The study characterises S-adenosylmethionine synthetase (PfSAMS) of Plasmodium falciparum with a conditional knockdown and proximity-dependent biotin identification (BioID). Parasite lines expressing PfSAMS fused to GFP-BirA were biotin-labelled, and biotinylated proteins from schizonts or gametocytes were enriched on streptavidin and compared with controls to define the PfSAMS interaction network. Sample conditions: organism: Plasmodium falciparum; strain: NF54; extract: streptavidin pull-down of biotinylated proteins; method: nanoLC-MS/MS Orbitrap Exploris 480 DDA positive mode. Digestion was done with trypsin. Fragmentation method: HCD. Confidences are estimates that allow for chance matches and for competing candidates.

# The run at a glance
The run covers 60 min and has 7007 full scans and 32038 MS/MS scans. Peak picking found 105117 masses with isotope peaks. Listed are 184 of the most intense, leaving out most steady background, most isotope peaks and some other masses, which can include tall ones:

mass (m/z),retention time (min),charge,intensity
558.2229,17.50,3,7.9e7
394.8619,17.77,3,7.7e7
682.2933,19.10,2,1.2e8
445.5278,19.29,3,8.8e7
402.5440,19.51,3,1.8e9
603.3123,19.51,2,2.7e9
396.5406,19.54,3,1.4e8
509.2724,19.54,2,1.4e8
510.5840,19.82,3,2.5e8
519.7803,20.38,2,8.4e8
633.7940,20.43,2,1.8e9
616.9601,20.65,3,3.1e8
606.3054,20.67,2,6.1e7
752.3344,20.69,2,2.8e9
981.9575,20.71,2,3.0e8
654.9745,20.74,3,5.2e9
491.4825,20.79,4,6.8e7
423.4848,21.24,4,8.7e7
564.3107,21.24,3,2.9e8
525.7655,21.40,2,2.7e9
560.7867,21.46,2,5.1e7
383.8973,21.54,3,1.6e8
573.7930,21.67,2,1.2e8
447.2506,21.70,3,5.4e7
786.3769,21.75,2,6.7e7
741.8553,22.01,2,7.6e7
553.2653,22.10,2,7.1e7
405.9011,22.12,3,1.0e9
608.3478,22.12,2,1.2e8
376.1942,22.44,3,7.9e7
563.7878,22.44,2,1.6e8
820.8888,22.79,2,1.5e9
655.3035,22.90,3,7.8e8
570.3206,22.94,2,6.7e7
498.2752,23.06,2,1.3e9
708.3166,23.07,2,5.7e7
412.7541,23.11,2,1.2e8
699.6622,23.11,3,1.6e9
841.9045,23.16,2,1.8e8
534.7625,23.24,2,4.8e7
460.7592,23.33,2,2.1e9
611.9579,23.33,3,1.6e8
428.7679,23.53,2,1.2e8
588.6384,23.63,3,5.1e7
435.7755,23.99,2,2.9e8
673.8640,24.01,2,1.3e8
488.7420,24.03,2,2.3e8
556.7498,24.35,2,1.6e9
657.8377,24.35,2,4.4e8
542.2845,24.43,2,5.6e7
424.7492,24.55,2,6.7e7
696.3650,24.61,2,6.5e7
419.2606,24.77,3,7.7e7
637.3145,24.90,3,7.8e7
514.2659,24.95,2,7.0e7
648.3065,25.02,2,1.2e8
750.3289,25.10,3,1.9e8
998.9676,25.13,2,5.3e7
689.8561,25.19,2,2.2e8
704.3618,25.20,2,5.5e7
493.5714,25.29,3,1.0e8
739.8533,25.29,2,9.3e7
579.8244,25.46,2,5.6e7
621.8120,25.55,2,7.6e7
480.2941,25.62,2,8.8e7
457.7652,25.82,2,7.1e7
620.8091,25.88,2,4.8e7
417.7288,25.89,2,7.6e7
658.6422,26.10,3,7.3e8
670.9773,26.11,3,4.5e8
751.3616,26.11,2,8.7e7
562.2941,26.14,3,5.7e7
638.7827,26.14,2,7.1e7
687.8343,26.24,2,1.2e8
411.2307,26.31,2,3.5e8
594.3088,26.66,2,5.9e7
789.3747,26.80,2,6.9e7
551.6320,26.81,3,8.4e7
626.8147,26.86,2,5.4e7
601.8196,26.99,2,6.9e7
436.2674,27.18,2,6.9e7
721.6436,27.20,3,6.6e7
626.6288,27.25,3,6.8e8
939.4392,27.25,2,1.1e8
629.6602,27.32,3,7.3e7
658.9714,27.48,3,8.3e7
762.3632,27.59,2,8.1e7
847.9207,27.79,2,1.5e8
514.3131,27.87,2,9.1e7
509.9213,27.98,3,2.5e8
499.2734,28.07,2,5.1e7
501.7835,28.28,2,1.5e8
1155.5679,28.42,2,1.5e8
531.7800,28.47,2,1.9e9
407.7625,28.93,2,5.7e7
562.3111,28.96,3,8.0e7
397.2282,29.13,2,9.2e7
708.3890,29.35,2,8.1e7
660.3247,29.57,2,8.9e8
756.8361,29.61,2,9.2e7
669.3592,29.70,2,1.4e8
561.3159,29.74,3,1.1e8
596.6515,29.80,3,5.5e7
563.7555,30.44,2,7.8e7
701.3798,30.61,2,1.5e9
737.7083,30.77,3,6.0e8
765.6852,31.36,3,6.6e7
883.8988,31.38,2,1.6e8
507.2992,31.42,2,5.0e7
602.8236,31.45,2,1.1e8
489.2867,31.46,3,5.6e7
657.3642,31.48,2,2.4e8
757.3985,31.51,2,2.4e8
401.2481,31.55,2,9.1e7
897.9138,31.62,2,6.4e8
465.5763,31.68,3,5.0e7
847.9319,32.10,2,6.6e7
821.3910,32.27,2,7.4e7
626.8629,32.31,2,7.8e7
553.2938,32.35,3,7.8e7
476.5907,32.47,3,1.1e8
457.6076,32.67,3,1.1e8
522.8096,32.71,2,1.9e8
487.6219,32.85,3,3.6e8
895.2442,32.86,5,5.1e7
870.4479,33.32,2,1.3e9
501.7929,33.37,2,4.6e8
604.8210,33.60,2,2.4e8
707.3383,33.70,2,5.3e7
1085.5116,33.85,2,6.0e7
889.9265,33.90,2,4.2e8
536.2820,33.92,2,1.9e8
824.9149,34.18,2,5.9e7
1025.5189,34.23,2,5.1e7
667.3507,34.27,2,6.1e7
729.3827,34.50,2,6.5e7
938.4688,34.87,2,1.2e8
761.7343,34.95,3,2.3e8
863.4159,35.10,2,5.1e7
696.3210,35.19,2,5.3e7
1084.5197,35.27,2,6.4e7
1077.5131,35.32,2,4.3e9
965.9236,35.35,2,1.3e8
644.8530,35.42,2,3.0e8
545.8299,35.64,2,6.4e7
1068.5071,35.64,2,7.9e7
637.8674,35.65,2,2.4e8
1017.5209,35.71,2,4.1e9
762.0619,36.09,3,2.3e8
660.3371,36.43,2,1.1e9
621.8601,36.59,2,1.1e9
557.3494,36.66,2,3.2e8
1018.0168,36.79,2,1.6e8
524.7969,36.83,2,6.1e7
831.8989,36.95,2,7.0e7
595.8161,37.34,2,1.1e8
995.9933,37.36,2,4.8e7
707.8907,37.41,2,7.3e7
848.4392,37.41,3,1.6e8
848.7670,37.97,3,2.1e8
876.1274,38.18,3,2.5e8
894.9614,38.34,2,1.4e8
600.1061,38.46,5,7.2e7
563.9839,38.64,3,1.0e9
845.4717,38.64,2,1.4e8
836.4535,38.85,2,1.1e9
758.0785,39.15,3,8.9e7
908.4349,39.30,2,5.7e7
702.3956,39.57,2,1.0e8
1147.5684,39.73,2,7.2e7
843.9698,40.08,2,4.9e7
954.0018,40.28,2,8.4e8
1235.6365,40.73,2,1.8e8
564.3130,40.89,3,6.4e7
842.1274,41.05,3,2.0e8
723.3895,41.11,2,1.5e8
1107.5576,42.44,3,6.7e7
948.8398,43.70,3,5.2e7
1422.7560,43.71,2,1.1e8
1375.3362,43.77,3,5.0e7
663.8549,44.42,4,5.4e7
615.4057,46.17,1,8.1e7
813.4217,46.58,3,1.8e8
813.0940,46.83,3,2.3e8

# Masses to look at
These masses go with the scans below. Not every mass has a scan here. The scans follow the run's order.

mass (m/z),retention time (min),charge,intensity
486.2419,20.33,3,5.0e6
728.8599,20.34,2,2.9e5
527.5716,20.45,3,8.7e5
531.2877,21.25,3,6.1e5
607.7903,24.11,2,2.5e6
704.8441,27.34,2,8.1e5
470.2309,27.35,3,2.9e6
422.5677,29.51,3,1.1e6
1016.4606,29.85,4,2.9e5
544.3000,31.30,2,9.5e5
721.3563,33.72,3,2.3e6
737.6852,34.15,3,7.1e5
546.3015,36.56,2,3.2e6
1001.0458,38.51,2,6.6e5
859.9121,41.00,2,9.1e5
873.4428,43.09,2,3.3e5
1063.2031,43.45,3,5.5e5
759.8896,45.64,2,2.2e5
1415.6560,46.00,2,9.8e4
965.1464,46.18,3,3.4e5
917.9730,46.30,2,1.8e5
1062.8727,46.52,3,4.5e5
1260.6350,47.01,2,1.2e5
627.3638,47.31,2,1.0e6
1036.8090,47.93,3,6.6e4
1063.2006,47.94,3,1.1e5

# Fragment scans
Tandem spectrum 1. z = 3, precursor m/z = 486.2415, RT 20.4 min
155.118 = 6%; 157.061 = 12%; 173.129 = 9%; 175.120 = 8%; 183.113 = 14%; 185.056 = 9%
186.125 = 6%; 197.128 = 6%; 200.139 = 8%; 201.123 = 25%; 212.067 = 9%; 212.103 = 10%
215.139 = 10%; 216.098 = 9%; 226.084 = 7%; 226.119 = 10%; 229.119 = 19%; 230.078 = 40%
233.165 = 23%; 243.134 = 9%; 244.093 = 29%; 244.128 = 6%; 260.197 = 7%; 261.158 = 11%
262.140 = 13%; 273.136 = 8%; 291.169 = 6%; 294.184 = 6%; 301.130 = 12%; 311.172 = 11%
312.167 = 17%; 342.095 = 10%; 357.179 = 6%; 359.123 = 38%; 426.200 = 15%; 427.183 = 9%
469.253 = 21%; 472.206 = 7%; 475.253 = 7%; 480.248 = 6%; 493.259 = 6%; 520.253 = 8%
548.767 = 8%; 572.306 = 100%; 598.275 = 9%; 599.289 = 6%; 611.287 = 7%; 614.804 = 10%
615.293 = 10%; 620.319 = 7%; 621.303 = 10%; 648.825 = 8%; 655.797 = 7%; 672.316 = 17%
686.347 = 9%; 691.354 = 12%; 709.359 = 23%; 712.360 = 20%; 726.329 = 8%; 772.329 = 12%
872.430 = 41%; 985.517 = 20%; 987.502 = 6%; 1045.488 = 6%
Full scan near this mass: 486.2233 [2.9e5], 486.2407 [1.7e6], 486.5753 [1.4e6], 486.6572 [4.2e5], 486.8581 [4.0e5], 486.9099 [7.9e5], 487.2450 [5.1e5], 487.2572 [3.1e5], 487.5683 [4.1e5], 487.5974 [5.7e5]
Putative peptide: IDNEIYHPNVDK
Conf.: firm
Marked peaks:
m/z 201.123: a2
m/z 229.119: b2
m/z 244.128: y2-18
m/z 262.140: y2
m/z 311.172: int(PNV)
m/z 357.179: int(NEI)
m/z 359.123: int(DNE)
m/z 426.200: int(PNVD)
m/z 472.206: b4
m/z 475.253: y4
m/z 493.259: y8(2+)
m/z 548.767: b9(2+)
m/z 572.306: y5
m/z 614.804: y10(2+)
m/z 655.797: b11(2+)
m/z 672.316: y11(2+)
m/z 691.354: y6-18
m/z 709.359: y6
m/z 872.430: y7
m/z 985.517: y8

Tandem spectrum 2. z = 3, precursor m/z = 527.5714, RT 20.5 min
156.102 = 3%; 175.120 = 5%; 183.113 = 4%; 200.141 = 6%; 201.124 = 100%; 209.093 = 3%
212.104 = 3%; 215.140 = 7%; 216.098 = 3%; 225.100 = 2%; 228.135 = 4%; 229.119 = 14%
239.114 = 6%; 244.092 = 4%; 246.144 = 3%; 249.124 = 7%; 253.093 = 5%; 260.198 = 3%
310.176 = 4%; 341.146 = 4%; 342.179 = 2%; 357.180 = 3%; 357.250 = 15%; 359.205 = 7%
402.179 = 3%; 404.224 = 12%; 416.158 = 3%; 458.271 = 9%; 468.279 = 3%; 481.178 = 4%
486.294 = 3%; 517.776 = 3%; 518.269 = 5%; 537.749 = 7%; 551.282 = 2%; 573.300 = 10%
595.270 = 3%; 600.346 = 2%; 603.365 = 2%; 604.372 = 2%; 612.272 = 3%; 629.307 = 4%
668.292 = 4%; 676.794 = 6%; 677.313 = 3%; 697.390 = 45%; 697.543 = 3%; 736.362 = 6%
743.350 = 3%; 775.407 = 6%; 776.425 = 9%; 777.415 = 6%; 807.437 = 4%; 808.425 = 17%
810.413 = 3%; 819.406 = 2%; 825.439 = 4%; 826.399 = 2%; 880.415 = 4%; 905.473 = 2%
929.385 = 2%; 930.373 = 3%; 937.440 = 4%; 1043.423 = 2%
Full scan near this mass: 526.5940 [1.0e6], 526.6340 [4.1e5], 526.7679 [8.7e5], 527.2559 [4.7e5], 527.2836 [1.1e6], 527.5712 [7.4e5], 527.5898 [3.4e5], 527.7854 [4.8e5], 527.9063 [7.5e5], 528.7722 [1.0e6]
Putative peptide: DLYDHGDNNLNYK
Conf.: firm
Marked peaks:
m/z 201.124: a2
m/z 229.119: b2
m/z 310.176: y2
m/z 342.179: int(NNL)
m/z 416.158: int(YDH)
m/z 537.749: y9(2+)
m/z 595.270: y10(2+)
m/z 668.292: y11-17(2+)
m/z 676.794: y11(2+)
m/z 880.415: y7
m/z 930.373: b8
m/z 937.440: y8

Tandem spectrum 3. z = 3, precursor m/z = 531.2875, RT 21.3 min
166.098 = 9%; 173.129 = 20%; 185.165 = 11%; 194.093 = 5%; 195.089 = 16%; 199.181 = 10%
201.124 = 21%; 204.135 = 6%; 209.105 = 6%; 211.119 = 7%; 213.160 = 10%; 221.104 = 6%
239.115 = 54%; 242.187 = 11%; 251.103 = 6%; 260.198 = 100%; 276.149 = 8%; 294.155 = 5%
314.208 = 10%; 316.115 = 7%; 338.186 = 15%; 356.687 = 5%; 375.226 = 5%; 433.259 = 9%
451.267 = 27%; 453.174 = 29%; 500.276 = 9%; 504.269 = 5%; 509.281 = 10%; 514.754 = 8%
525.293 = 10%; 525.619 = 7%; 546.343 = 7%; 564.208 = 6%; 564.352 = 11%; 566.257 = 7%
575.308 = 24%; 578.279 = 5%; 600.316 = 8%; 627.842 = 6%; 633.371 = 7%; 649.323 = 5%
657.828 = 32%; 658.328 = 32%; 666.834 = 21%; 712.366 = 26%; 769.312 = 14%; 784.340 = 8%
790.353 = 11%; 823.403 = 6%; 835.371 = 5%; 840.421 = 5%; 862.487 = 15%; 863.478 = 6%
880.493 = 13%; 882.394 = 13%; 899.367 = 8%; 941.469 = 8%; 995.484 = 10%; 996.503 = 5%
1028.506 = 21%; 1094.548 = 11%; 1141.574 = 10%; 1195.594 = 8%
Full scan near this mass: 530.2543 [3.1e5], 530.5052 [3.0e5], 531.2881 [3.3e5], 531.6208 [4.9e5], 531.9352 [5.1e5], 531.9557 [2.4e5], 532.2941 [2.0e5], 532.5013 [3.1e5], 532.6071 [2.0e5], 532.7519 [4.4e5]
Putative peptide: HTVLISTQHAEDIK
Conf.: firm
Marked peaks:
m/z 173.129: int(TV-28)
m/z 185.165: int(VL-28)
m/z 201.124: int(TV)
m/z 209.105: int(HA)
m/z 211.119: a2
m/z 213.160: int(VL)
m/z 221.104: b2-18
m/z 239.115: b2
m/z 242.187: y2-18
m/z 260.198: y2
m/z 314.208: int(TVL)
m/z 316.115: int(AED)
m/z 338.186: b3
m/z 356.687: y6(2+)
m/z 375.226: y3
m/z 433.259: b4-18
m/z 451.267: b4
m/z 453.174: int(HAED)
m/z 500.276: b9-18(2+)
m/z 504.269: y4
m/z 509.281: b9(2+)
m/z 514.754: y9(2+)
m/z 525.619: precursor-17(3+)
m/z 546.343: b5-18
m/z 564.352: b5
m/z 575.308: y5
m/z 600.316: b11-18(2+)
m/z 627.842: y11(2+)
m/z 633.371: b6-18
m/z 657.828: b12-18(2+)
m/z 658.328: b12-17(2+)
m/z 666.834: b12(2+)
m/z 712.366: y6
m/z 823.403: y7-17
m/z 840.421: y7
m/z 862.487: b8-18
m/z 880.493: b8
m/z 941.469: y8
m/z 1028.506: y9

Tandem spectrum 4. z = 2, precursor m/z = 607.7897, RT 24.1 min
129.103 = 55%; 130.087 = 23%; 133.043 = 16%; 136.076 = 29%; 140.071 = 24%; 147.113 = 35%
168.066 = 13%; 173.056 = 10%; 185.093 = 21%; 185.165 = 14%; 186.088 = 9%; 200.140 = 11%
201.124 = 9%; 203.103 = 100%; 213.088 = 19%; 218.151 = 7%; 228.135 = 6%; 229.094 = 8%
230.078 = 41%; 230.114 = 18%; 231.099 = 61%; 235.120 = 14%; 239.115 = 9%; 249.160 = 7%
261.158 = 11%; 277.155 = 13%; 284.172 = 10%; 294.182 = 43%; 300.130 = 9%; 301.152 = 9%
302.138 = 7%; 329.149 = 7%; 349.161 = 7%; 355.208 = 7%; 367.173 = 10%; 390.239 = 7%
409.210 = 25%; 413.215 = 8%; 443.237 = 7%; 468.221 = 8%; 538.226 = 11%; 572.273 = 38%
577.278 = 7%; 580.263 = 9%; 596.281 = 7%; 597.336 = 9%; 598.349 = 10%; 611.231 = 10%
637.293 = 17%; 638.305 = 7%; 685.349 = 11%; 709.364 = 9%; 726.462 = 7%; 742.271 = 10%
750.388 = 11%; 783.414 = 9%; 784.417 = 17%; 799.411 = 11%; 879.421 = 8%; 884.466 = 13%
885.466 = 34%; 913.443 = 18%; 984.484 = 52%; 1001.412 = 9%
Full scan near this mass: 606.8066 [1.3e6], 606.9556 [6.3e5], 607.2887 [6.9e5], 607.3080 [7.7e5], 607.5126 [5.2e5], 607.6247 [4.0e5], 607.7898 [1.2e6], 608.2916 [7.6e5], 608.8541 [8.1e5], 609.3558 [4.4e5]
Putative peptide: TEANNIYDFK
Conf.: firm
Marked peaks:
m/z 129.103: y1-18
m/z 130.087: y1-17
m/z 136.076: immonium Y
m/z 147.113: y1
m/z 186.088: int(AN)
m/z 200.140: int(NI-28)
m/z 203.103: a2
m/z 213.088: b2-18
m/z 228.135: int(NI)
m/z 229.094: int(NN)
m/z 231.099: b2
m/z 277.155: y2-17
m/z 294.182: y2
m/z 300.130: int(ANN)
m/z 302.138: b3
m/z 409.210: y3
m/z 413.215: int(ANNI)
m/z 572.273: y4
m/z 685.349: y5
m/z 799.411: y6
m/z 913.443: y7
m/z 984.484: y8
Apparently also in the isolation window: DGGVTWIEAHK (2+, m/z 606.81): b2 173.056, b3 230.078, y2 284.172, b4 329.149, y3 355.208, y5 597.336, y6 783.414, y7 884.466

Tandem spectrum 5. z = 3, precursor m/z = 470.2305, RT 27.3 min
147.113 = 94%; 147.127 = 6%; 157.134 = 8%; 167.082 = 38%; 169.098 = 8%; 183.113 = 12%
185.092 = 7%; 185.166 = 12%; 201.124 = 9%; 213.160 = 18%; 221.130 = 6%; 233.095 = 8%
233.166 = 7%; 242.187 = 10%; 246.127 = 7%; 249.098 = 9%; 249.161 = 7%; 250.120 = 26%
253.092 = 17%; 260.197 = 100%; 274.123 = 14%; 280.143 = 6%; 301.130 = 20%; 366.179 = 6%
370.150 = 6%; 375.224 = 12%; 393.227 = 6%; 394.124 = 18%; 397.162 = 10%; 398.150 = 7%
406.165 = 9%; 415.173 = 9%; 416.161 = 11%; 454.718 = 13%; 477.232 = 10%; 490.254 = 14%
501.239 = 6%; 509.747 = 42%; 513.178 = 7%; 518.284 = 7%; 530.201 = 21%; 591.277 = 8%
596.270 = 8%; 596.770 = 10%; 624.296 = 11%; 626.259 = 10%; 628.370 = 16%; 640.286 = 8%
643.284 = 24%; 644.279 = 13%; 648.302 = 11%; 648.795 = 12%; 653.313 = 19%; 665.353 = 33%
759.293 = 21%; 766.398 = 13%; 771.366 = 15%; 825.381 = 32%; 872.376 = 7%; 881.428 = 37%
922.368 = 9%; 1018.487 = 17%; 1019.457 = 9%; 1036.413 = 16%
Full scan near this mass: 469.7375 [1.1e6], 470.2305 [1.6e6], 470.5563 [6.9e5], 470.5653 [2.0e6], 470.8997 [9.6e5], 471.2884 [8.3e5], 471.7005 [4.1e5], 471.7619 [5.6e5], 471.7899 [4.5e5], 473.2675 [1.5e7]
Putative peptide: INYHDIYDDIK
Conf.: firm
Marked peaks:
m/z 147.113: y1
m/z 242.187: y2-18
m/z 260.197: y2
m/z 366.179: int(HDI)
m/z 375.224: y3
m/z 394.124: int(YDD)
m/z 415.173: int(NYH)
m/z 490.254: y4
m/z 509.747: y8(2+)
m/z 530.201: int(NYHD)
m/z 591.277: y9(2+)
m/z 626.259: b5-17
m/z 643.284: b5
m/z 648.302: y10(2+)
m/z 653.313: y5
m/z 766.398: y6
m/z 881.428: y7
m/z 1018.487: y8

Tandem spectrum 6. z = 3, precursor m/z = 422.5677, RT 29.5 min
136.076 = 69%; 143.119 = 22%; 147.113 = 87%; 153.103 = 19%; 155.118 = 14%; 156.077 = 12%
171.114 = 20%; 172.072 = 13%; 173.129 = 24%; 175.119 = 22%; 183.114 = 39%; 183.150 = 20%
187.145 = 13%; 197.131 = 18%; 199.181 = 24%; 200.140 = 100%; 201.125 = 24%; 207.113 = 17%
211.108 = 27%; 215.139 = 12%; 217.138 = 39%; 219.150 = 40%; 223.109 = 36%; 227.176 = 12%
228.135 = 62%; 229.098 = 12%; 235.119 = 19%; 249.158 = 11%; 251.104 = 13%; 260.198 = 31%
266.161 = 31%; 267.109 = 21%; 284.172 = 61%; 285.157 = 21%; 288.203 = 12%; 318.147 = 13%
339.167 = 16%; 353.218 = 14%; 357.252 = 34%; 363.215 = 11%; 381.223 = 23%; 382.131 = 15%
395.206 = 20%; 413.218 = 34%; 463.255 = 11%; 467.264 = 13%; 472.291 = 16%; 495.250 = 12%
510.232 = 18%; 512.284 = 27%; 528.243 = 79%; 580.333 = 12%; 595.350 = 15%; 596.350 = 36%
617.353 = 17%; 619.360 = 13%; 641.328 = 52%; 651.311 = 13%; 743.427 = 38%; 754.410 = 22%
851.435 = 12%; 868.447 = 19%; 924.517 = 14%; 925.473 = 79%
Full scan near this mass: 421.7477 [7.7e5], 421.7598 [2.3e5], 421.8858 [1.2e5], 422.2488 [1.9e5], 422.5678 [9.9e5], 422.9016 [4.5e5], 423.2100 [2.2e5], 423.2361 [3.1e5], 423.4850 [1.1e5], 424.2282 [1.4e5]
Putative peptide: INLGNLIDEHK
Conf.: firm
Marked peaks:
m/z 143.119: int(LG-28)
m/z 147.113: y1
m/z 171.114: int(LG)
m/z 172.072: int(GN)
m/z 199.181: int(LI-28)
m/z 200.140: a2
m/z 207.113: y3(2+)
m/z 211.108: b2-17
m/z 227.176: int(LI)
m/z 228.135: b2
m/z 266.161: y2-18
m/z 267.109: int(EH)
m/z 284.172: y2
m/z 285.157: int(NLG)
m/z 395.206: y3-18
m/z 413.218: y3
m/z 495.250: b5-17
m/z 510.232: y4-18
m/z 512.284: b5
m/z 528.243: y4
m/z 641.328: y5
m/z 754.410: y6
m/z 851.435: y7-17
m/z 868.447: y7
m/z 925.473: y8

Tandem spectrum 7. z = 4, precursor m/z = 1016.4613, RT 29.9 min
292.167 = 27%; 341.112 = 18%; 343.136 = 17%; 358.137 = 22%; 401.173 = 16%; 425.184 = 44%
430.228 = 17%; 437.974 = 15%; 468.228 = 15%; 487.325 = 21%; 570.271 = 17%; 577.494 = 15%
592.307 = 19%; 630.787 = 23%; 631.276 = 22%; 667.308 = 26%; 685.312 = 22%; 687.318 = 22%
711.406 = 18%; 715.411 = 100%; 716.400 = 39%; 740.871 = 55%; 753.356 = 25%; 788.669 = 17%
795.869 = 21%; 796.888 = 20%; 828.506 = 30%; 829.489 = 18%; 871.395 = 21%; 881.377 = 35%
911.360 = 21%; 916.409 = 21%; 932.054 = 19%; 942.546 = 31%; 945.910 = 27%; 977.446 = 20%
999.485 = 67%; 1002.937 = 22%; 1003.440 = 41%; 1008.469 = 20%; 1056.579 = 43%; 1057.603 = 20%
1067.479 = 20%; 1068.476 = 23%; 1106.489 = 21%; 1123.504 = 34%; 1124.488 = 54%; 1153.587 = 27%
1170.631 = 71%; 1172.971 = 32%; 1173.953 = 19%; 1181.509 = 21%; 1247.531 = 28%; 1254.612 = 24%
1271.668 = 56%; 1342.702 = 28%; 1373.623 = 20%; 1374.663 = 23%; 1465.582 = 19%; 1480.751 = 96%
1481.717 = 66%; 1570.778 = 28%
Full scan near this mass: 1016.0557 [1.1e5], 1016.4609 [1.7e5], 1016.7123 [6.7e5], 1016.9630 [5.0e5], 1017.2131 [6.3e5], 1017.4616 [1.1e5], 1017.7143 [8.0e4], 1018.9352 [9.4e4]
Putative peptide: YKDEEMDVLHISEGDENENNMNNATNNNINNNIIK
Conf.: firm
Marked peaks:
m/z 292.167: b2
m/z 343.136: int(NNN)
m/z 358.137: int(NEN)
m/z 487.325: y4
m/z 630.787: b10(2+)
m/z 687.318: b11(2+)
m/z 715.411: y6
m/z 828.506: y7
m/z 881.377: b15(2+)
m/z 911.360: b7
m/z 942.546: y8
m/z 945.910: b16(2+)
m/z 1002.937: b17(2+)
m/z 1003.440: b17(2+) isotope
m/z 1056.579: y9
m/z 1106.489: b9-17
m/z 1123.504: b9
m/z 1124.488: b19(2+)
m/z 1153.587: y10-17
m/z 1170.631: y10
m/z 1172.971: b20-17(2+)
m/z 1181.509: b20(2+)
m/z 1271.668: y11
m/z 1342.702: y12
m/z 1373.623: b11
m/z 1570.778: y14

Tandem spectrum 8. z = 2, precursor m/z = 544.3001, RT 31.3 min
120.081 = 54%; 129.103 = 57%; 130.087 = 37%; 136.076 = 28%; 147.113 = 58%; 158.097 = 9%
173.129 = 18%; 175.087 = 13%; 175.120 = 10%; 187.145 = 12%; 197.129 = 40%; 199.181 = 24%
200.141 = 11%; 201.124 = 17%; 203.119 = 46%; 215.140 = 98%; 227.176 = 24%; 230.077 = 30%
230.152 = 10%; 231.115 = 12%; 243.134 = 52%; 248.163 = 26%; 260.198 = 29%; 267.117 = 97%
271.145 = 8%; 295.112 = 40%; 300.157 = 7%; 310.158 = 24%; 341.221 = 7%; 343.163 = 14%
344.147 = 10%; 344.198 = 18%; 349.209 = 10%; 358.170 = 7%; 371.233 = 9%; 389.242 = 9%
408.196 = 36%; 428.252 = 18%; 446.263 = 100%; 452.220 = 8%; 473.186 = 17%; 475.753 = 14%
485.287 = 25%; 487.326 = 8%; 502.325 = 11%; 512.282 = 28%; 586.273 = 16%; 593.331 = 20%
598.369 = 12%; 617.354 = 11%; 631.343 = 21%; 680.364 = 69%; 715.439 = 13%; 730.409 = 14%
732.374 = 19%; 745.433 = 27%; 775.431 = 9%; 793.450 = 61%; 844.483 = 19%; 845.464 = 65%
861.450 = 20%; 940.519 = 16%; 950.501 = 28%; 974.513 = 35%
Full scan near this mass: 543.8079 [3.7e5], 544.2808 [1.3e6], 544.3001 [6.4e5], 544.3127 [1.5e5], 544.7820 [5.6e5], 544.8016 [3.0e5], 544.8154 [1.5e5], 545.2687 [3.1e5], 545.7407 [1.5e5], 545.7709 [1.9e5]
Putative peptide: IELDDIEIK
Conf.: firm
Marked peaks:
m/z 129.103: y1-18
m/z 130.087: y1-17
m/z 147.113: y1
m/z 215.140: a2
m/z 243.134: b2
m/z 260.198: y2
m/z 344.147: int(LDD)
m/z 371.233: y3-18
m/z 389.242: y3
m/z 473.186: int(ELDD)
m/z 502.325: y4
m/z 586.273: b5
m/z 617.354: y5
m/z 732.374: y6
m/z 845.464: y7
m/z 974.513: y8
Apparently also in the isolation window: M[Oxidation]FLSFPTTK (2+, m/z 544.28): y2 248.163, b2 295.112, y3 349.209, b3 408.196, y4 446.263, y5 593.331, y6 680.364, y7 793.450, y8 940.519

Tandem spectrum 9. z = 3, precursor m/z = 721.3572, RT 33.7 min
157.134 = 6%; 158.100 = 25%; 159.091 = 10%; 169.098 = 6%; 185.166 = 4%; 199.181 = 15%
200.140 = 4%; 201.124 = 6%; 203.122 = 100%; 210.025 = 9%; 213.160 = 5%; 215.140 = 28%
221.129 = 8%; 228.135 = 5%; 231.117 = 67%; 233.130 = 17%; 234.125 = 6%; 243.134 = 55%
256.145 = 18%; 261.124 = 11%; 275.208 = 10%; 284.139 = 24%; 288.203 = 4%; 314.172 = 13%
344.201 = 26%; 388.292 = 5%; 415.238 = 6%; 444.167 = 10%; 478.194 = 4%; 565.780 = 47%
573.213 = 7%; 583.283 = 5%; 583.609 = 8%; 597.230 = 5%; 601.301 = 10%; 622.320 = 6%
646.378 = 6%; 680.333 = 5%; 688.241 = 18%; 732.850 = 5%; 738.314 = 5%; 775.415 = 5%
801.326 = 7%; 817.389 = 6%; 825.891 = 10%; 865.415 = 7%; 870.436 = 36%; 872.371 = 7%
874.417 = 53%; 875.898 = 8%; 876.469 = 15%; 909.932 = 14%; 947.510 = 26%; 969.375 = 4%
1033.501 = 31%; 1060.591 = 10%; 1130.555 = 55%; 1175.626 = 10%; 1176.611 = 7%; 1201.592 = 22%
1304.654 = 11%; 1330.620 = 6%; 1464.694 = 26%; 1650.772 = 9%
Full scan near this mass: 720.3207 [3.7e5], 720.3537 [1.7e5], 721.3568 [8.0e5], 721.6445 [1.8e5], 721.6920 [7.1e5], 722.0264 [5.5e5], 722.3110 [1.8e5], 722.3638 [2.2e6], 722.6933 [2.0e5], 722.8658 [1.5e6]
Putative peptide: MVLAPWC[Carbamidomethyl]EDIATEEEIKK
Conf.: firm
Marked peaks:
m/z 159.091: immonium W
m/z 169.098: int(AP)
m/z 185.166: int(VL-28)
m/z 203.122: a2
m/z 213.160: int(VL)
m/z 215.140: int(EI-28)
m/z 231.117: b2
m/z 243.134: int(EI)
m/z 256.145: int(PW-28)
m/z 275.208: y2
m/z 284.139: int(PW)
m/z 344.201: b3
m/z 388.292: y3
m/z 415.238: b4
m/z 573.213: int(PWC[Carbamidomethyl]E)
m/z 646.378: y5
m/z 688.241: int(PWC[Carbamidomethyl]ED)
m/z 732.850: y12(2+)
m/z 775.415: y6
m/z 801.326: int(PWC[Carbamidomethyl]EDI)
m/z 825.891: y13(2+)
m/z 865.415: y14-18(2+)
m/z 874.417: y14(2+)
m/z 876.469: y7
m/z 909.932: y15(2+)
m/z 947.510: y8
m/z 1060.591: y9
m/z 1175.626: y10
m/z 1304.654: y11
m/z 1464.694: y12
m/z 1650.772: y13

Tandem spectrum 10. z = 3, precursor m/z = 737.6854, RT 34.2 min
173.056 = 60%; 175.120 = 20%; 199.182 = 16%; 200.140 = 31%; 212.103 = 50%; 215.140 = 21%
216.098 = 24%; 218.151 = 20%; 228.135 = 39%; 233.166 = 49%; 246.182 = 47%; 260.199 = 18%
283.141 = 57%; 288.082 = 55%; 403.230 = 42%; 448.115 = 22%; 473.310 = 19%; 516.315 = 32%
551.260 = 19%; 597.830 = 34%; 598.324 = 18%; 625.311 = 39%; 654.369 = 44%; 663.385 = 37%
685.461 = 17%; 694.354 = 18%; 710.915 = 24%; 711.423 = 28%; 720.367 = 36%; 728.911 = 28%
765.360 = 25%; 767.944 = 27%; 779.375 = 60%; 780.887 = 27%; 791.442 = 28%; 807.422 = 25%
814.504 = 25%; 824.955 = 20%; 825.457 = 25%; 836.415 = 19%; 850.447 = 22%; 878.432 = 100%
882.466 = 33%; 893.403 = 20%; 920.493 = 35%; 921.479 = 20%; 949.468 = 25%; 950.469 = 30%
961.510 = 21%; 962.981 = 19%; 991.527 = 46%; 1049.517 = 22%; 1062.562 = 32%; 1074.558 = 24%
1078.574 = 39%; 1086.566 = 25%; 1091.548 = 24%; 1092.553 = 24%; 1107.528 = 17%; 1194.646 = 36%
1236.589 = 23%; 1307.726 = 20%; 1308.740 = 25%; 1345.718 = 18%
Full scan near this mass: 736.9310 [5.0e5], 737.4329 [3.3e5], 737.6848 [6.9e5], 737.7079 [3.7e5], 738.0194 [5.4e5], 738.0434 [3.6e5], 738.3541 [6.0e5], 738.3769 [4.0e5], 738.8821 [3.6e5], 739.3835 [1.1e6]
Putative peptide: N[Deamidated]GDC[Carbamidomethyl]DNNLLNEHELVNIVK
Conf.: firm
Marked peaks:
m/z 173.056: b2
m/z 246.182: y2
m/z 288.082: b3
m/z 448.115: b4
m/z 473.310: y4
m/z 597.830: y10(2+)
m/z 654.369: y11(2+)
m/z 685.461: y6
m/z 710.915: y12(2+)
m/z 711.423: y12(2+) isotope
m/z 767.944: y13(2+)
m/z 814.504: y7
m/z 824.955: y14(2+)
m/z 825.457: y14(2+) isotope
m/z 882.466: y15(2+)
m/z 1194.646: y10
m/z 1307.726: y11
m/z 1308.740: y11 isotope

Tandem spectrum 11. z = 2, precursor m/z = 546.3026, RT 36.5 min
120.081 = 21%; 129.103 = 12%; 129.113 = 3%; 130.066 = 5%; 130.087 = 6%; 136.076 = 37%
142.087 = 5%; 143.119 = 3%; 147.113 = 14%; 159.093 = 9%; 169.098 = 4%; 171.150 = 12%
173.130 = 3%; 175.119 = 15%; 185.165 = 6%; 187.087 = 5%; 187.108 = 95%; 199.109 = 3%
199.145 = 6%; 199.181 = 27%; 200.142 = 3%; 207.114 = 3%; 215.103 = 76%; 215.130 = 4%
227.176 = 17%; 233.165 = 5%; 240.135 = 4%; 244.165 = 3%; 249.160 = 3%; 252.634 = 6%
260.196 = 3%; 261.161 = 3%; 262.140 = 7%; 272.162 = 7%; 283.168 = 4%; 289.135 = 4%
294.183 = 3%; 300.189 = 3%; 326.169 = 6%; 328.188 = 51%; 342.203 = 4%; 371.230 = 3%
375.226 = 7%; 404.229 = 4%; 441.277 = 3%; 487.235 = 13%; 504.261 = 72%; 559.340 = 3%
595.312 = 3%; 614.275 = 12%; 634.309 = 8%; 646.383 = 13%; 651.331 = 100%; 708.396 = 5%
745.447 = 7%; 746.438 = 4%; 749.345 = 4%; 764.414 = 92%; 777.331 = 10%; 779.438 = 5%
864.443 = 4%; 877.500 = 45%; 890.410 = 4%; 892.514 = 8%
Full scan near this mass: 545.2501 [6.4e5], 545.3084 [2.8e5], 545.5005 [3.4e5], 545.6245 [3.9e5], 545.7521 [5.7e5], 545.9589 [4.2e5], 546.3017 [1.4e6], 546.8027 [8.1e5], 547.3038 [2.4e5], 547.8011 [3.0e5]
Putative peptide: DVILFPTMR
Conf.: firm
Marked peaks:
m/z 120.081: immonium F
m/z 129.113: immonium R
m/z 175.119: y1
m/z 187.108: a2
m/z 199.109: int(PT)
m/z 199.181: int(IL-28)
m/z 215.103: b2
m/z 227.176: int(IL)
m/z 233.165: int(LF-28)
m/z 252.634: y4(2+)
m/z 261.161: int(LF)
m/z 289.135: y2-17
m/z 300.189: a3
m/z 326.169: y5(2+)
m/z 328.188: b3
m/z 441.277: b4
m/z 487.235: y4-17
m/z 504.261: y4
m/z 634.309: y5-17
m/z 651.331: y5
m/z 764.414: y6
m/z 877.500: y7

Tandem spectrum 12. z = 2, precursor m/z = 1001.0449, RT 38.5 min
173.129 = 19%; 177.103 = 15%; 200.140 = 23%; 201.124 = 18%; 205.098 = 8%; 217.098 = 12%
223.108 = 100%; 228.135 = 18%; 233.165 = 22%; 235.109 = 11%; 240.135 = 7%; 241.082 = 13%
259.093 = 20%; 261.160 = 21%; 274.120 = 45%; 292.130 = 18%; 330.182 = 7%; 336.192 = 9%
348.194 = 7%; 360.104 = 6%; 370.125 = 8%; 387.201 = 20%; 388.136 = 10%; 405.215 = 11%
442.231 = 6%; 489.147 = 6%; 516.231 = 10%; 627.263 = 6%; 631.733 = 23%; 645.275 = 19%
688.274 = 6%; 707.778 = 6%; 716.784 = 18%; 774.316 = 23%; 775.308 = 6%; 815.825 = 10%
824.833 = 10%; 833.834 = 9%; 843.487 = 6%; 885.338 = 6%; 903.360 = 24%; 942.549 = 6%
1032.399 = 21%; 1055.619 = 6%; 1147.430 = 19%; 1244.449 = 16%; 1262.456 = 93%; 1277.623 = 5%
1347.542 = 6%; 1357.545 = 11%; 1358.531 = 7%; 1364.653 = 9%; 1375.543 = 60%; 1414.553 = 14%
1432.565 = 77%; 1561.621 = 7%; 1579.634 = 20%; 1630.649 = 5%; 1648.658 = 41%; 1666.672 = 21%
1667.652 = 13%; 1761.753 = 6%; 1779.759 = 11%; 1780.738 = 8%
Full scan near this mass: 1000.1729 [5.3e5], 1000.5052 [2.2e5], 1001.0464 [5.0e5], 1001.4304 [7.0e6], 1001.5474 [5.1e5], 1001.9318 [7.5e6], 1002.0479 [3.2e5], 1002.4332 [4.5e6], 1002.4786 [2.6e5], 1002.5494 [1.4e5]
Putative peptide: NIVDINNYLVNNLQLNK
Conf.: good
Marked peaks:
m/z 200.140: a2
m/z 228.135: b2
m/z 261.160: y2
m/z 442.231: b4
m/z 942.549: y8
m/z 1055.619: y9
Apparently also in the isolation window: KEEEEEEEDDLGFSLFG (2+, m/z 1001.43): y2 223.108, y3 336.192, b4 516.231, b5 645.275, b6 774.316, b7 903.360, b8 1032.399, b9 1147.430, b10 1262.456, b11 1375.543, b12 1432.565, b13 1579.634, b14 1666.672, b15 1779.759

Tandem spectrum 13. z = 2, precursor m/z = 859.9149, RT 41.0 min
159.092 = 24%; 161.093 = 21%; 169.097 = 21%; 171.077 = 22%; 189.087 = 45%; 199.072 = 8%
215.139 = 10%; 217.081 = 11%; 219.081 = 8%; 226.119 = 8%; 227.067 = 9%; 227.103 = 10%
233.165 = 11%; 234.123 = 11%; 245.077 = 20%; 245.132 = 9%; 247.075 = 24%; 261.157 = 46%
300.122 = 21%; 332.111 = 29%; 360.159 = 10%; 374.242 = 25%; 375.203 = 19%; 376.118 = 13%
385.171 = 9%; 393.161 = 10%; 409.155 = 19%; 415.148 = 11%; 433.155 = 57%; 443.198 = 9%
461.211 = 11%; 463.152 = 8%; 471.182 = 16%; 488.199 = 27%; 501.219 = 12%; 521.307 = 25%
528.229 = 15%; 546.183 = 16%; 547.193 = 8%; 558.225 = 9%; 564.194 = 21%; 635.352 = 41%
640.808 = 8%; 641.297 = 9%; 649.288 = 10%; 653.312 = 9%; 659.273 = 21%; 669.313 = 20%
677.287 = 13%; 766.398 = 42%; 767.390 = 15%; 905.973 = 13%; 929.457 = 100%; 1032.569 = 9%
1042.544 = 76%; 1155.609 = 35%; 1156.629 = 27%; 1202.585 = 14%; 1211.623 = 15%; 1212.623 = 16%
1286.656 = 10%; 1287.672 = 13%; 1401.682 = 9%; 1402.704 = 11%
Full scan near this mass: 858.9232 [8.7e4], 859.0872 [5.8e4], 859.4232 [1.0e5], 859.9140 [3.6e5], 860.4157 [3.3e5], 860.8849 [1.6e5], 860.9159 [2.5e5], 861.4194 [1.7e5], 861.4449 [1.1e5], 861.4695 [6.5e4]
Putative peptide: TSEDMLIYMNFLNK
Conf.: firm
Marked peaks:
m/z 161.093: a2
m/z 171.077: b2-18
m/z 189.087: b2
m/z 199.072: int(SE-18)
m/z 217.081: int(SE)
m/z 219.081: int(DM-28)
m/z 227.067: int(ED-18)
m/z 245.077: int(ED)
m/z 245.132: int(ML)
m/z 247.075: int(DM)
m/z 261.157: y2
m/z 300.122: b3-18
m/z 332.111: int(SED)
m/z 360.159: int(DML)
m/z 374.242: y3
m/z 375.203: int(NFL)
m/z 376.118: int(EDM)
m/z 393.161: int(MNF)
m/z 409.155: int(YMN)
m/z 415.148: b4-18
m/z 433.155: b4
m/z 463.152: int(SEDM)
m/z 521.307: y4
m/z 546.183: b5-18
m/z 564.194: b5
m/z 635.352: y5
m/z 649.288: a6
m/z 659.273: b6-18
m/z 677.287: b6
m/z 766.398: y6
m/z 929.457: y7
m/z 1042.544: y8
m/z 1155.609: y9
m/z 1286.656: y10
m/z 1401.682: y11

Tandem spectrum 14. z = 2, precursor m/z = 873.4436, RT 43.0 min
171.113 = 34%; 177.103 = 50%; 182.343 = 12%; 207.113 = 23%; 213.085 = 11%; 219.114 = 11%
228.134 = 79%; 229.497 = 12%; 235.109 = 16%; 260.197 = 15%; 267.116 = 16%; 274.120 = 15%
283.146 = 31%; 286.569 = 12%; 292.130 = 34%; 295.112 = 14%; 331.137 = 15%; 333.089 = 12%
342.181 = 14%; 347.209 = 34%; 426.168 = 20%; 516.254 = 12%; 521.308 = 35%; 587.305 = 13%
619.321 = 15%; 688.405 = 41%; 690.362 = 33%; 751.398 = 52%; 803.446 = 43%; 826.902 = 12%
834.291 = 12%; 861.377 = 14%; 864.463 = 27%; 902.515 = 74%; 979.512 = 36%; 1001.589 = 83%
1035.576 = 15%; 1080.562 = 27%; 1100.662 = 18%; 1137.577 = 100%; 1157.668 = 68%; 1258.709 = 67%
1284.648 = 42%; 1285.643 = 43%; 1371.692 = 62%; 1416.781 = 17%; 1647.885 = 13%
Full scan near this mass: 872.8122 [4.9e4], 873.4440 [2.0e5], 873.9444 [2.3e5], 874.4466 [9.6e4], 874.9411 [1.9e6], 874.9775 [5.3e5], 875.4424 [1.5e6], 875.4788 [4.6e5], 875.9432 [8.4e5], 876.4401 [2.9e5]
Putative peptide: GIGFSFGTDITENFLK
Conf.: firm
Marked peaks:
m/z 171.113: b2
m/z 228.134: b3
m/z 260.197: y2
m/z 274.120: int(GFS-18)
m/z 292.130: int(GFS)
m/z 521.308: y4
m/z 751.398: y6
m/z 979.512: y8
m/z 1080.562: y9
m/z 1137.577: y10
m/z 1284.648: y11
m/z 1285.643: y11 isotope
m/z 1371.692: y12

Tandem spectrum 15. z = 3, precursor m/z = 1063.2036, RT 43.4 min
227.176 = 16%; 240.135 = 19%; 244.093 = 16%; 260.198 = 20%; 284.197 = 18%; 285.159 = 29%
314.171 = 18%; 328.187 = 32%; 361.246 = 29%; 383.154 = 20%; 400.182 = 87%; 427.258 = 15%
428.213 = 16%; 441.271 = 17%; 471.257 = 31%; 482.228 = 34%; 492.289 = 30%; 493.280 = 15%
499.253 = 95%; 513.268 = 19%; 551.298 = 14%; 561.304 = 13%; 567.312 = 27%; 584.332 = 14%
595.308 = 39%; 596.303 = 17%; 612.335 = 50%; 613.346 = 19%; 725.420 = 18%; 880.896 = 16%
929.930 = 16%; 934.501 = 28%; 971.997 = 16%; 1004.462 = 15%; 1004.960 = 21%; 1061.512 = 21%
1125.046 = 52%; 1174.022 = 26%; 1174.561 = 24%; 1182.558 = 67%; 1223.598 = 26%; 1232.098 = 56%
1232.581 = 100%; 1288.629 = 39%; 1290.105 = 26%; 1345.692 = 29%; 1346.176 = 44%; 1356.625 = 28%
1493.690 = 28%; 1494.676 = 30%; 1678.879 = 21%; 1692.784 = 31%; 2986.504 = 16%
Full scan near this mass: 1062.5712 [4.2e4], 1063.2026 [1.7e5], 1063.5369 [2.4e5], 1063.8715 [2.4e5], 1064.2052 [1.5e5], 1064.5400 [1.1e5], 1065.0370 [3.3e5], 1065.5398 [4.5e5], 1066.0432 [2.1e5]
Putative peptide: ANVDVIIVN[Deamidated]GAISDIAQHFC[Carbamidomethyl]DTNNIMTLK
Conf.: good
Marked peaks:
m/z 227.176: int(II)
m/z 244.093: int(N[Deamidated]GA)
m/z 260.198: y2
m/z 285.159: b3
m/z 314.171: int(VDV)
m/z 328.187: int(DVI)
m/z 361.246: y3
m/z 383.154: b4-17
m/z 400.182: b4
m/z 427.258: int(VDVI)
m/z 428.213: int(NVDV)
m/z 441.271: int(DVII)
m/z 471.257: a5
m/z 482.228: b5-17
m/z 492.289: y4
m/z 499.253: b5
m/z 595.308: b6-17
m/z 612.335: b6
m/z 725.420: b7
m/z 934.501: y8
m/z 1004.462: y17(2+)
m/z 1004.960: y17(2+) isotope
m/z 1061.512: b20-17(2+)
m/z 1125.046: y20(2+)
m/z 1174.022: y21-17(2+)
m/z 1182.558: y21(2+)
m/z 1232.098: y22(2+)
m/z 1288.629: y23(2+)
m/z 1356.625: y11
m/z 1493.690: y12
m/z 1692.784: y14

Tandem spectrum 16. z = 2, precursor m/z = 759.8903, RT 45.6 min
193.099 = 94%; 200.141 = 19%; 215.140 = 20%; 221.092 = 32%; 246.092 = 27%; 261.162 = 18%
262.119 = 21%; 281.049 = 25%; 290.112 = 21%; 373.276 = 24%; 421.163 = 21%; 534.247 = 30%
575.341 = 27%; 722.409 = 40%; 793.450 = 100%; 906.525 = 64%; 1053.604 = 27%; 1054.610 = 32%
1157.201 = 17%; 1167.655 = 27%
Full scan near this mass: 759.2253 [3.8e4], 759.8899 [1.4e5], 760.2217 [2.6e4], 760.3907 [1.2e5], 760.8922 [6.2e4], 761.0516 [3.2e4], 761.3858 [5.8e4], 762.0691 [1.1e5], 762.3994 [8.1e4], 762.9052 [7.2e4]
Putative peptide: GYMNFLAFSDLIK
Conf.: firm
Marked peaks:
m/z 193.099: a2
m/z 221.092: b2
m/z 246.092: int(MN)
m/z 261.162: int(FL)
m/z 262.119: int(NF)
m/z 373.276: y3
m/z 575.341: y5
m/z 722.409: y6
m/z 793.450: y7
m/z 906.525: y8
m/z 1053.604: y9
m/z 1054.610: y9 isotope
m/z 1167.655: y10

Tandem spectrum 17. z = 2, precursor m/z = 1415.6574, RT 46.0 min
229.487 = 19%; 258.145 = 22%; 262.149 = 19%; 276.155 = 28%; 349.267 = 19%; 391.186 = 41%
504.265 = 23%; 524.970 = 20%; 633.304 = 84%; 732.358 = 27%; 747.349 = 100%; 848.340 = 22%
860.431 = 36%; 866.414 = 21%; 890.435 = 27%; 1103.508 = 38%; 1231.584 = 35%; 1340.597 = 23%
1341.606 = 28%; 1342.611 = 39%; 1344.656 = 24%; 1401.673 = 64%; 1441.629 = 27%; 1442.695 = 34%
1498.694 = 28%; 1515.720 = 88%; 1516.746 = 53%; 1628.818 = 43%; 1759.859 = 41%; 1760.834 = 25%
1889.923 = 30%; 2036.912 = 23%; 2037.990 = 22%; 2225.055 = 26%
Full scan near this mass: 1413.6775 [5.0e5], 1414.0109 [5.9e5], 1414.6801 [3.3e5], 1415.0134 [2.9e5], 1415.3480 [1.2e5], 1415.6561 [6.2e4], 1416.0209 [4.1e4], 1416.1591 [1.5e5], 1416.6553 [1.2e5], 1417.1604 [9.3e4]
Putative peptide: ISSMGMSTFEMINGLQNEINELDEK
Conf.: firm
Marked peaks:
m/z 258.145: y2-18
m/z 276.155: y2
m/z 391.186: y3
m/z 504.265: y4
m/z 633.304: y5
m/z 747.349: y6
m/z 860.431: y7
m/z 1103.508: y9
m/z 1231.584: y10
m/z 1344.656: y11
m/z 1401.673: y12
m/z 1498.694: y13-17
m/z 1515.720: y13
m/z 1628.818: y14
m/z 1759.859: y15

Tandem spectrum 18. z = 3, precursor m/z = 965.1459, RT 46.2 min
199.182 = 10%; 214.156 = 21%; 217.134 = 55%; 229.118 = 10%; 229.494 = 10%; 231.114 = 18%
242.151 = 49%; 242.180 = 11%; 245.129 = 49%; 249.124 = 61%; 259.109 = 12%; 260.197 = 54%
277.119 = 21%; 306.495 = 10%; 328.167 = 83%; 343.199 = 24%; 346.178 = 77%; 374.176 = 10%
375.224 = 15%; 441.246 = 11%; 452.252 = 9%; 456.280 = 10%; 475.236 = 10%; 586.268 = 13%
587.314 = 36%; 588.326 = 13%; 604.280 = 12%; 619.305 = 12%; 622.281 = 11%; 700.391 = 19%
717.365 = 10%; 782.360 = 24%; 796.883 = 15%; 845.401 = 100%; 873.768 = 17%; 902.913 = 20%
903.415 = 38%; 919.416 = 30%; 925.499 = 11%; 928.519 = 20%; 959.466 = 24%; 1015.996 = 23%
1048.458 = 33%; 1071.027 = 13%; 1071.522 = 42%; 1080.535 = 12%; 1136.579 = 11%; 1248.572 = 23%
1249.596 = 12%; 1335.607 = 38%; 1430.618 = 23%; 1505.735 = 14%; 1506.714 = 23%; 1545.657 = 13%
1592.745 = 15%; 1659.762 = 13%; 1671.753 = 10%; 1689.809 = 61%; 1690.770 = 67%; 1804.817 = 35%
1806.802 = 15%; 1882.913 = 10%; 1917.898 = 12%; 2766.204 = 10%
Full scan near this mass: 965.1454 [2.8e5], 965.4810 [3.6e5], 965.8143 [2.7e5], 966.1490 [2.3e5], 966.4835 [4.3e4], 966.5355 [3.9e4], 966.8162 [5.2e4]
Putative peptide: EFPFTIQIIDPSGLSSLEHYEDDLK
Conf.: firm
Marked peaks:
m/z 214.156: int(IQ-28)
m/z 217.134: int(FP-28)
m/z 229.118: int(ID)
m/z 242.151: int(IQ)
m/z 245.129: int(FP)
m/z 249.124: a2
m/z 259.109: b2-18
m/z 260.197: y2
m/z 277.119: b2
m/z 343.199: int(TIQ)
m/z 346.178: a3
m/z 374.176: b3
m/z 375.224: y3
m/z 456.280: int(TIQI)
m/z 604.280: b5-18
m/z 619.305: y5
m/z 622.281: b5
m/z 717.365: b6-18
m/z 782.360: y6
m/z 796.883: y14(2+)
m/z 845.401: y15(2+)
m/z 902.913: y16(2+)
m/z 903.415: y16(2+) isotope
m/z 919.416: y7
m/z 959.466: y17(2+)
m/z 1015.996: y18(2+)
m/z 1048.458: y8
m/z 1071.027: y19-18(2+)
m/z 1071.522: y19-17(2+)
m/z 1136.579: y20(2+)
m/z 1248.572: y10
m/z 1335.607: y11
m/z 1505.735: y13
m/z 1592.745: y14
m/z 1671.753: y15-18
m/z 1689.809: y15
m/z 1804.817: y16
m/z 1917.898: y17

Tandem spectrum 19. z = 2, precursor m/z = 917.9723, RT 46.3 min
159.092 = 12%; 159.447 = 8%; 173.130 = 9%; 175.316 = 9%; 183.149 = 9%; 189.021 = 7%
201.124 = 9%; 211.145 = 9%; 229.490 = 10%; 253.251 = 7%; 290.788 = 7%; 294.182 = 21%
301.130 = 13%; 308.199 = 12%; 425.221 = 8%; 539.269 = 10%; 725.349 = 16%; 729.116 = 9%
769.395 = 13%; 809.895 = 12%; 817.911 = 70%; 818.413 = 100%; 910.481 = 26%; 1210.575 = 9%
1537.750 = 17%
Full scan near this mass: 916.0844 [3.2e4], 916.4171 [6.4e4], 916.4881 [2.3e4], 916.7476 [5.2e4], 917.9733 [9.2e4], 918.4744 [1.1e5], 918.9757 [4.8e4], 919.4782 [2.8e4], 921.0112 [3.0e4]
Putative peptide: LSPPLFNNNIWNMFK
Conf.: good
Marked peaks:
m/z 159.092: immonium W
m/z 173.130: a2
m/z 183.149: int(PL-28)
m/z 201.124: b2
m/z 211.145: int(PL)
m/z 294.182: y2
m/z 301.130: int(WN)
m/z 308.199: int(PPL)
m/z 425.221: y3
m/z 539.269: y4
m/z 725.349: y5
m/z 769.395: y12(2+)
m/z 817.911: y13(2+)
m/z 818.413: y13(2+) isotope
m/z 1537.750: y12

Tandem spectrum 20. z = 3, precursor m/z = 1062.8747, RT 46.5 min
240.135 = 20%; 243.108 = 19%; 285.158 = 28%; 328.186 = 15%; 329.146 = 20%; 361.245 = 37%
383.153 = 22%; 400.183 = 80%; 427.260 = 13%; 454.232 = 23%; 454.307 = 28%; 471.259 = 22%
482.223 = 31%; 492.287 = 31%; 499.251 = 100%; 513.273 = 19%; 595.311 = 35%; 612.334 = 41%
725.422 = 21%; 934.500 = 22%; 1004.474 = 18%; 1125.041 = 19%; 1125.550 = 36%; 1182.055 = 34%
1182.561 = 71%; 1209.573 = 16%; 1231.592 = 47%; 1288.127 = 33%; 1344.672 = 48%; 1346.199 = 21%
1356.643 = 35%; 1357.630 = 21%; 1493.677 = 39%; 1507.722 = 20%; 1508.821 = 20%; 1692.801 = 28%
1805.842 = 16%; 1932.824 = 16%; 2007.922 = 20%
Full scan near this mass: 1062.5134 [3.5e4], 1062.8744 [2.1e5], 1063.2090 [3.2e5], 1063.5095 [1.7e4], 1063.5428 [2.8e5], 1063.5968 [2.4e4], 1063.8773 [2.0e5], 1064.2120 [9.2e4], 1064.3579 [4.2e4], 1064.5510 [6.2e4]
Relative to scan 15, the neutral mass is about 0.99 Da lighter. The peaks in common include scan 15's y3, y4, y8, y11, y12, y14, y17(2+) and y20(2+). Shifted by that mass, divided by the ion's charge: scan 15's y21(2+) to 1182.055, y22(2+) to 1231.592, y23(2+) to 1288.127.
Putative peptide: ANVDVIIVNGAISDIAQHFC[Carbamidomethyl]DTNNIMTLK
Conf.: firm
Marked peaks:
m/z 243.108: int(NGA)
m/z 285.158: b3
m/z 328.186: int(DVI)
m/z 329.146: int(NVD)
m/z 361.245: y3
m/z 383.153: b4-17
m/z 400.183: b4
m/z 471.259: a5
m/z 482.223: b5-17
m/z 492.287: y4
m/z 499.251: b5
m/z 595.311: b6-17
m/z 612.334: b6
m/z 725.422: b7
m/z 934.500: y8
m/z 1004.474: y17(2+)
m/z 1125.041: y20(2+)
m/z 1125.550: y20(2+) isotope
m/z 1182.055: y21(2+)
m/z 1182.561: y21(2+) isotope
m/z 1209.573: y10
m/z 1231.592: y22(2+)
m/z 1288.127: y23(2+)
m/z 1344.672: y24(2+)
m/z 1356.643: y11
m/z 1493.677: y12
m/z 1692.801: y14
m/z 1805.842: y15
m/z 2007.922: y17

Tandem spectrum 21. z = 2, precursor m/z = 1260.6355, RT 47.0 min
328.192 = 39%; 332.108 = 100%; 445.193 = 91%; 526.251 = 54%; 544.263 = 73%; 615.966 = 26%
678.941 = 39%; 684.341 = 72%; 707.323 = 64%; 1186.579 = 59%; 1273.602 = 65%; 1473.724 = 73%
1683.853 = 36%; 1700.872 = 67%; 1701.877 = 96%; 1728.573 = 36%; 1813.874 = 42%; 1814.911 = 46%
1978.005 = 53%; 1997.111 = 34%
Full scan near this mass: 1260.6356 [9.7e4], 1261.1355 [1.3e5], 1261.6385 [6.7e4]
Putative peptide: SEDIVYIGGISISPYEIFFNEK
Conf.: good
Marked peaks:
m/z 332.108: b3
m/z 445.193: b4
m/z 526.251: b5-18
m/z 544.263: b5
m/z 684.341: y5
m/z 707.323: b6
m/z 1186.579: y9
m/z 1273.602: y10
m/z 1473.724: y12
m/z 1683.853: y15-17
m/z 1700.872: y15
m/z 1701.877: y15 isotope

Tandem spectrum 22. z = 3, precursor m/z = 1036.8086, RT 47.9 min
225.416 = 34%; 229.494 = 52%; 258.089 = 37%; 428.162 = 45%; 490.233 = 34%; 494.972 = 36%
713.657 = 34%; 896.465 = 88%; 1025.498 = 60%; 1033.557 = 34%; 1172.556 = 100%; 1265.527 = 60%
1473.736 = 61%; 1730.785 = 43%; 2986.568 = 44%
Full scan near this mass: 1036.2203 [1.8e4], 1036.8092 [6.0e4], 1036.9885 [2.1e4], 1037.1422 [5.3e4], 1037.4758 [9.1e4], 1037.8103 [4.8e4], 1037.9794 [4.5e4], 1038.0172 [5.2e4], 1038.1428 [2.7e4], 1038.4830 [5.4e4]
Putative peptide: LLQEDC[Carbamidomethyl]YNNDIPC[Carbamidomethyl]STLFEYVNELMK
Conf.: good
Marked peaks:
m/z 258.089: int(PC[Carbamidomethyl])
m/z 896.465: y7
m/z 1025.498: y8
m/z 1172.556: y9
m/z 1265.527: b10
m/z 1473.736: y12
m/z 1730.785: y14

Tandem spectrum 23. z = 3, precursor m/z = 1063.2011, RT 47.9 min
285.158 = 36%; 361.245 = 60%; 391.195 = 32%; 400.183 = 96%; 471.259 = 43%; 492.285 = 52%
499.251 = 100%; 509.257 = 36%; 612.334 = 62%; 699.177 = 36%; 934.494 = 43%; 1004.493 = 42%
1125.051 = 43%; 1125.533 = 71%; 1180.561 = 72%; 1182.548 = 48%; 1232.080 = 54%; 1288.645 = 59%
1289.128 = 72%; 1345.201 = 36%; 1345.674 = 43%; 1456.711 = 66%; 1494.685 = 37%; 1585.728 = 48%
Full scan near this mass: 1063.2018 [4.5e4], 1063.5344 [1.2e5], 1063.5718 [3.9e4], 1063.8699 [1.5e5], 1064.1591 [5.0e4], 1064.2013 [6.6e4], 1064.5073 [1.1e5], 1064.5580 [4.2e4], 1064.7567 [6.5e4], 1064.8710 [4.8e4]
The same precursor as scan 15, but 5 min later. Shared peaks include scan 15's b6, y3, y4, y8, y20(2+), y21(2+), y22(2+) and y23(2+).
Putative peptide: ANVDVIIVN[Deamidated]GAISDIAQHFC[Carbamidomethyl]DTNNIMTLK
Conf.: fair
Competing matches: ANVDVIIVNGAISDIAQHFC[Carbamidomethyl]DTN[Deamidated]NIMTLK - speculative; ANVDVIIVNGAISDIAQHFC[Carbamidomethyl]DTNN[Deamidated]IMTLK - speculative
The doubt is over which residue is modified.
Marked peaks under the best match:
m/z 285.158: b3
m/z 361.245: y3
m/z 400.183: b4
m/z 471.259: a5
m/z 492.285: y4
m/z 499.251: b5
m/z 612.334: b6
m/z 934.494: y8
m/z 1125.051: y20(2+)
m/z 1182.548: y21(2+)
m/z 1232.080: y22(2+)
m/z 1288.645: y23(2+)

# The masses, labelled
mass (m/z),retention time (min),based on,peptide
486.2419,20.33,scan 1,IDNEIYHPNVDK
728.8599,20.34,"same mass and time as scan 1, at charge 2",IDNEIYHPNVDK
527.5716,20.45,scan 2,DLYDHGDNNLNYK
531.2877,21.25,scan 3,HTVLISTQHAEDIK
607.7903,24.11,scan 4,TEANNIYDFK
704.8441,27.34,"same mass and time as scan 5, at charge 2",INYHDIYDDIK
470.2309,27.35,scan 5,INYHDIYDDIK
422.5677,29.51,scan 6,INLGNLIDEHK
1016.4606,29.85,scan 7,YKDEEMDVLHISEGDENENNMNNATNNNINNNIIK
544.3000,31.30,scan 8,IELDDIEIK
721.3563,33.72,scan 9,MVLAPWC[Carbamidomethyl]EDIATEEEIKK
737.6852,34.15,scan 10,N[Deamidated]GDC[Carbamidomethyl]DNNLLNEHELVNIVK
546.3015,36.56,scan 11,DVILFPTMR
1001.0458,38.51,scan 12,NIVDINNYLVNNLQLNK
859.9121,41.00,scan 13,TSEDMLIYMNFLNK
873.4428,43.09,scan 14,GIGFSFGTDITENFLK
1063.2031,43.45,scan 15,ANVDVIIVN[Deamidated]GAISDIAQHFC[Carbamidomethyl]DTNNIMTLK
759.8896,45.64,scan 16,GYMNFLAFSDLIK
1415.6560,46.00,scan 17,ISSMGMSTFEMINGLQNEINELDEK
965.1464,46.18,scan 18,EFPFTIQIIDPSGLSSLEHYEDDLK
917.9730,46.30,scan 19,LSPPLFNNNIWNMFK
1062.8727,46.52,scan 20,ANVDVIIVNGAISDIAQHFC[Carbamidomethyl]DTNNIMTLK
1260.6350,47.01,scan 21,SEDIVYIGGISISPYEIFFNEK
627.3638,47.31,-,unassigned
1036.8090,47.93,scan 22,LLQEDC[Carbamidomethyl]YNNDIPC[Carbamidomethyl]STLFEYVNELMK
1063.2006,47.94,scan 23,ANVDVIIVN[Deamidated]GAISDIAQHFC[Carbamidomethyl]DTNNIMTLK (site uncertain)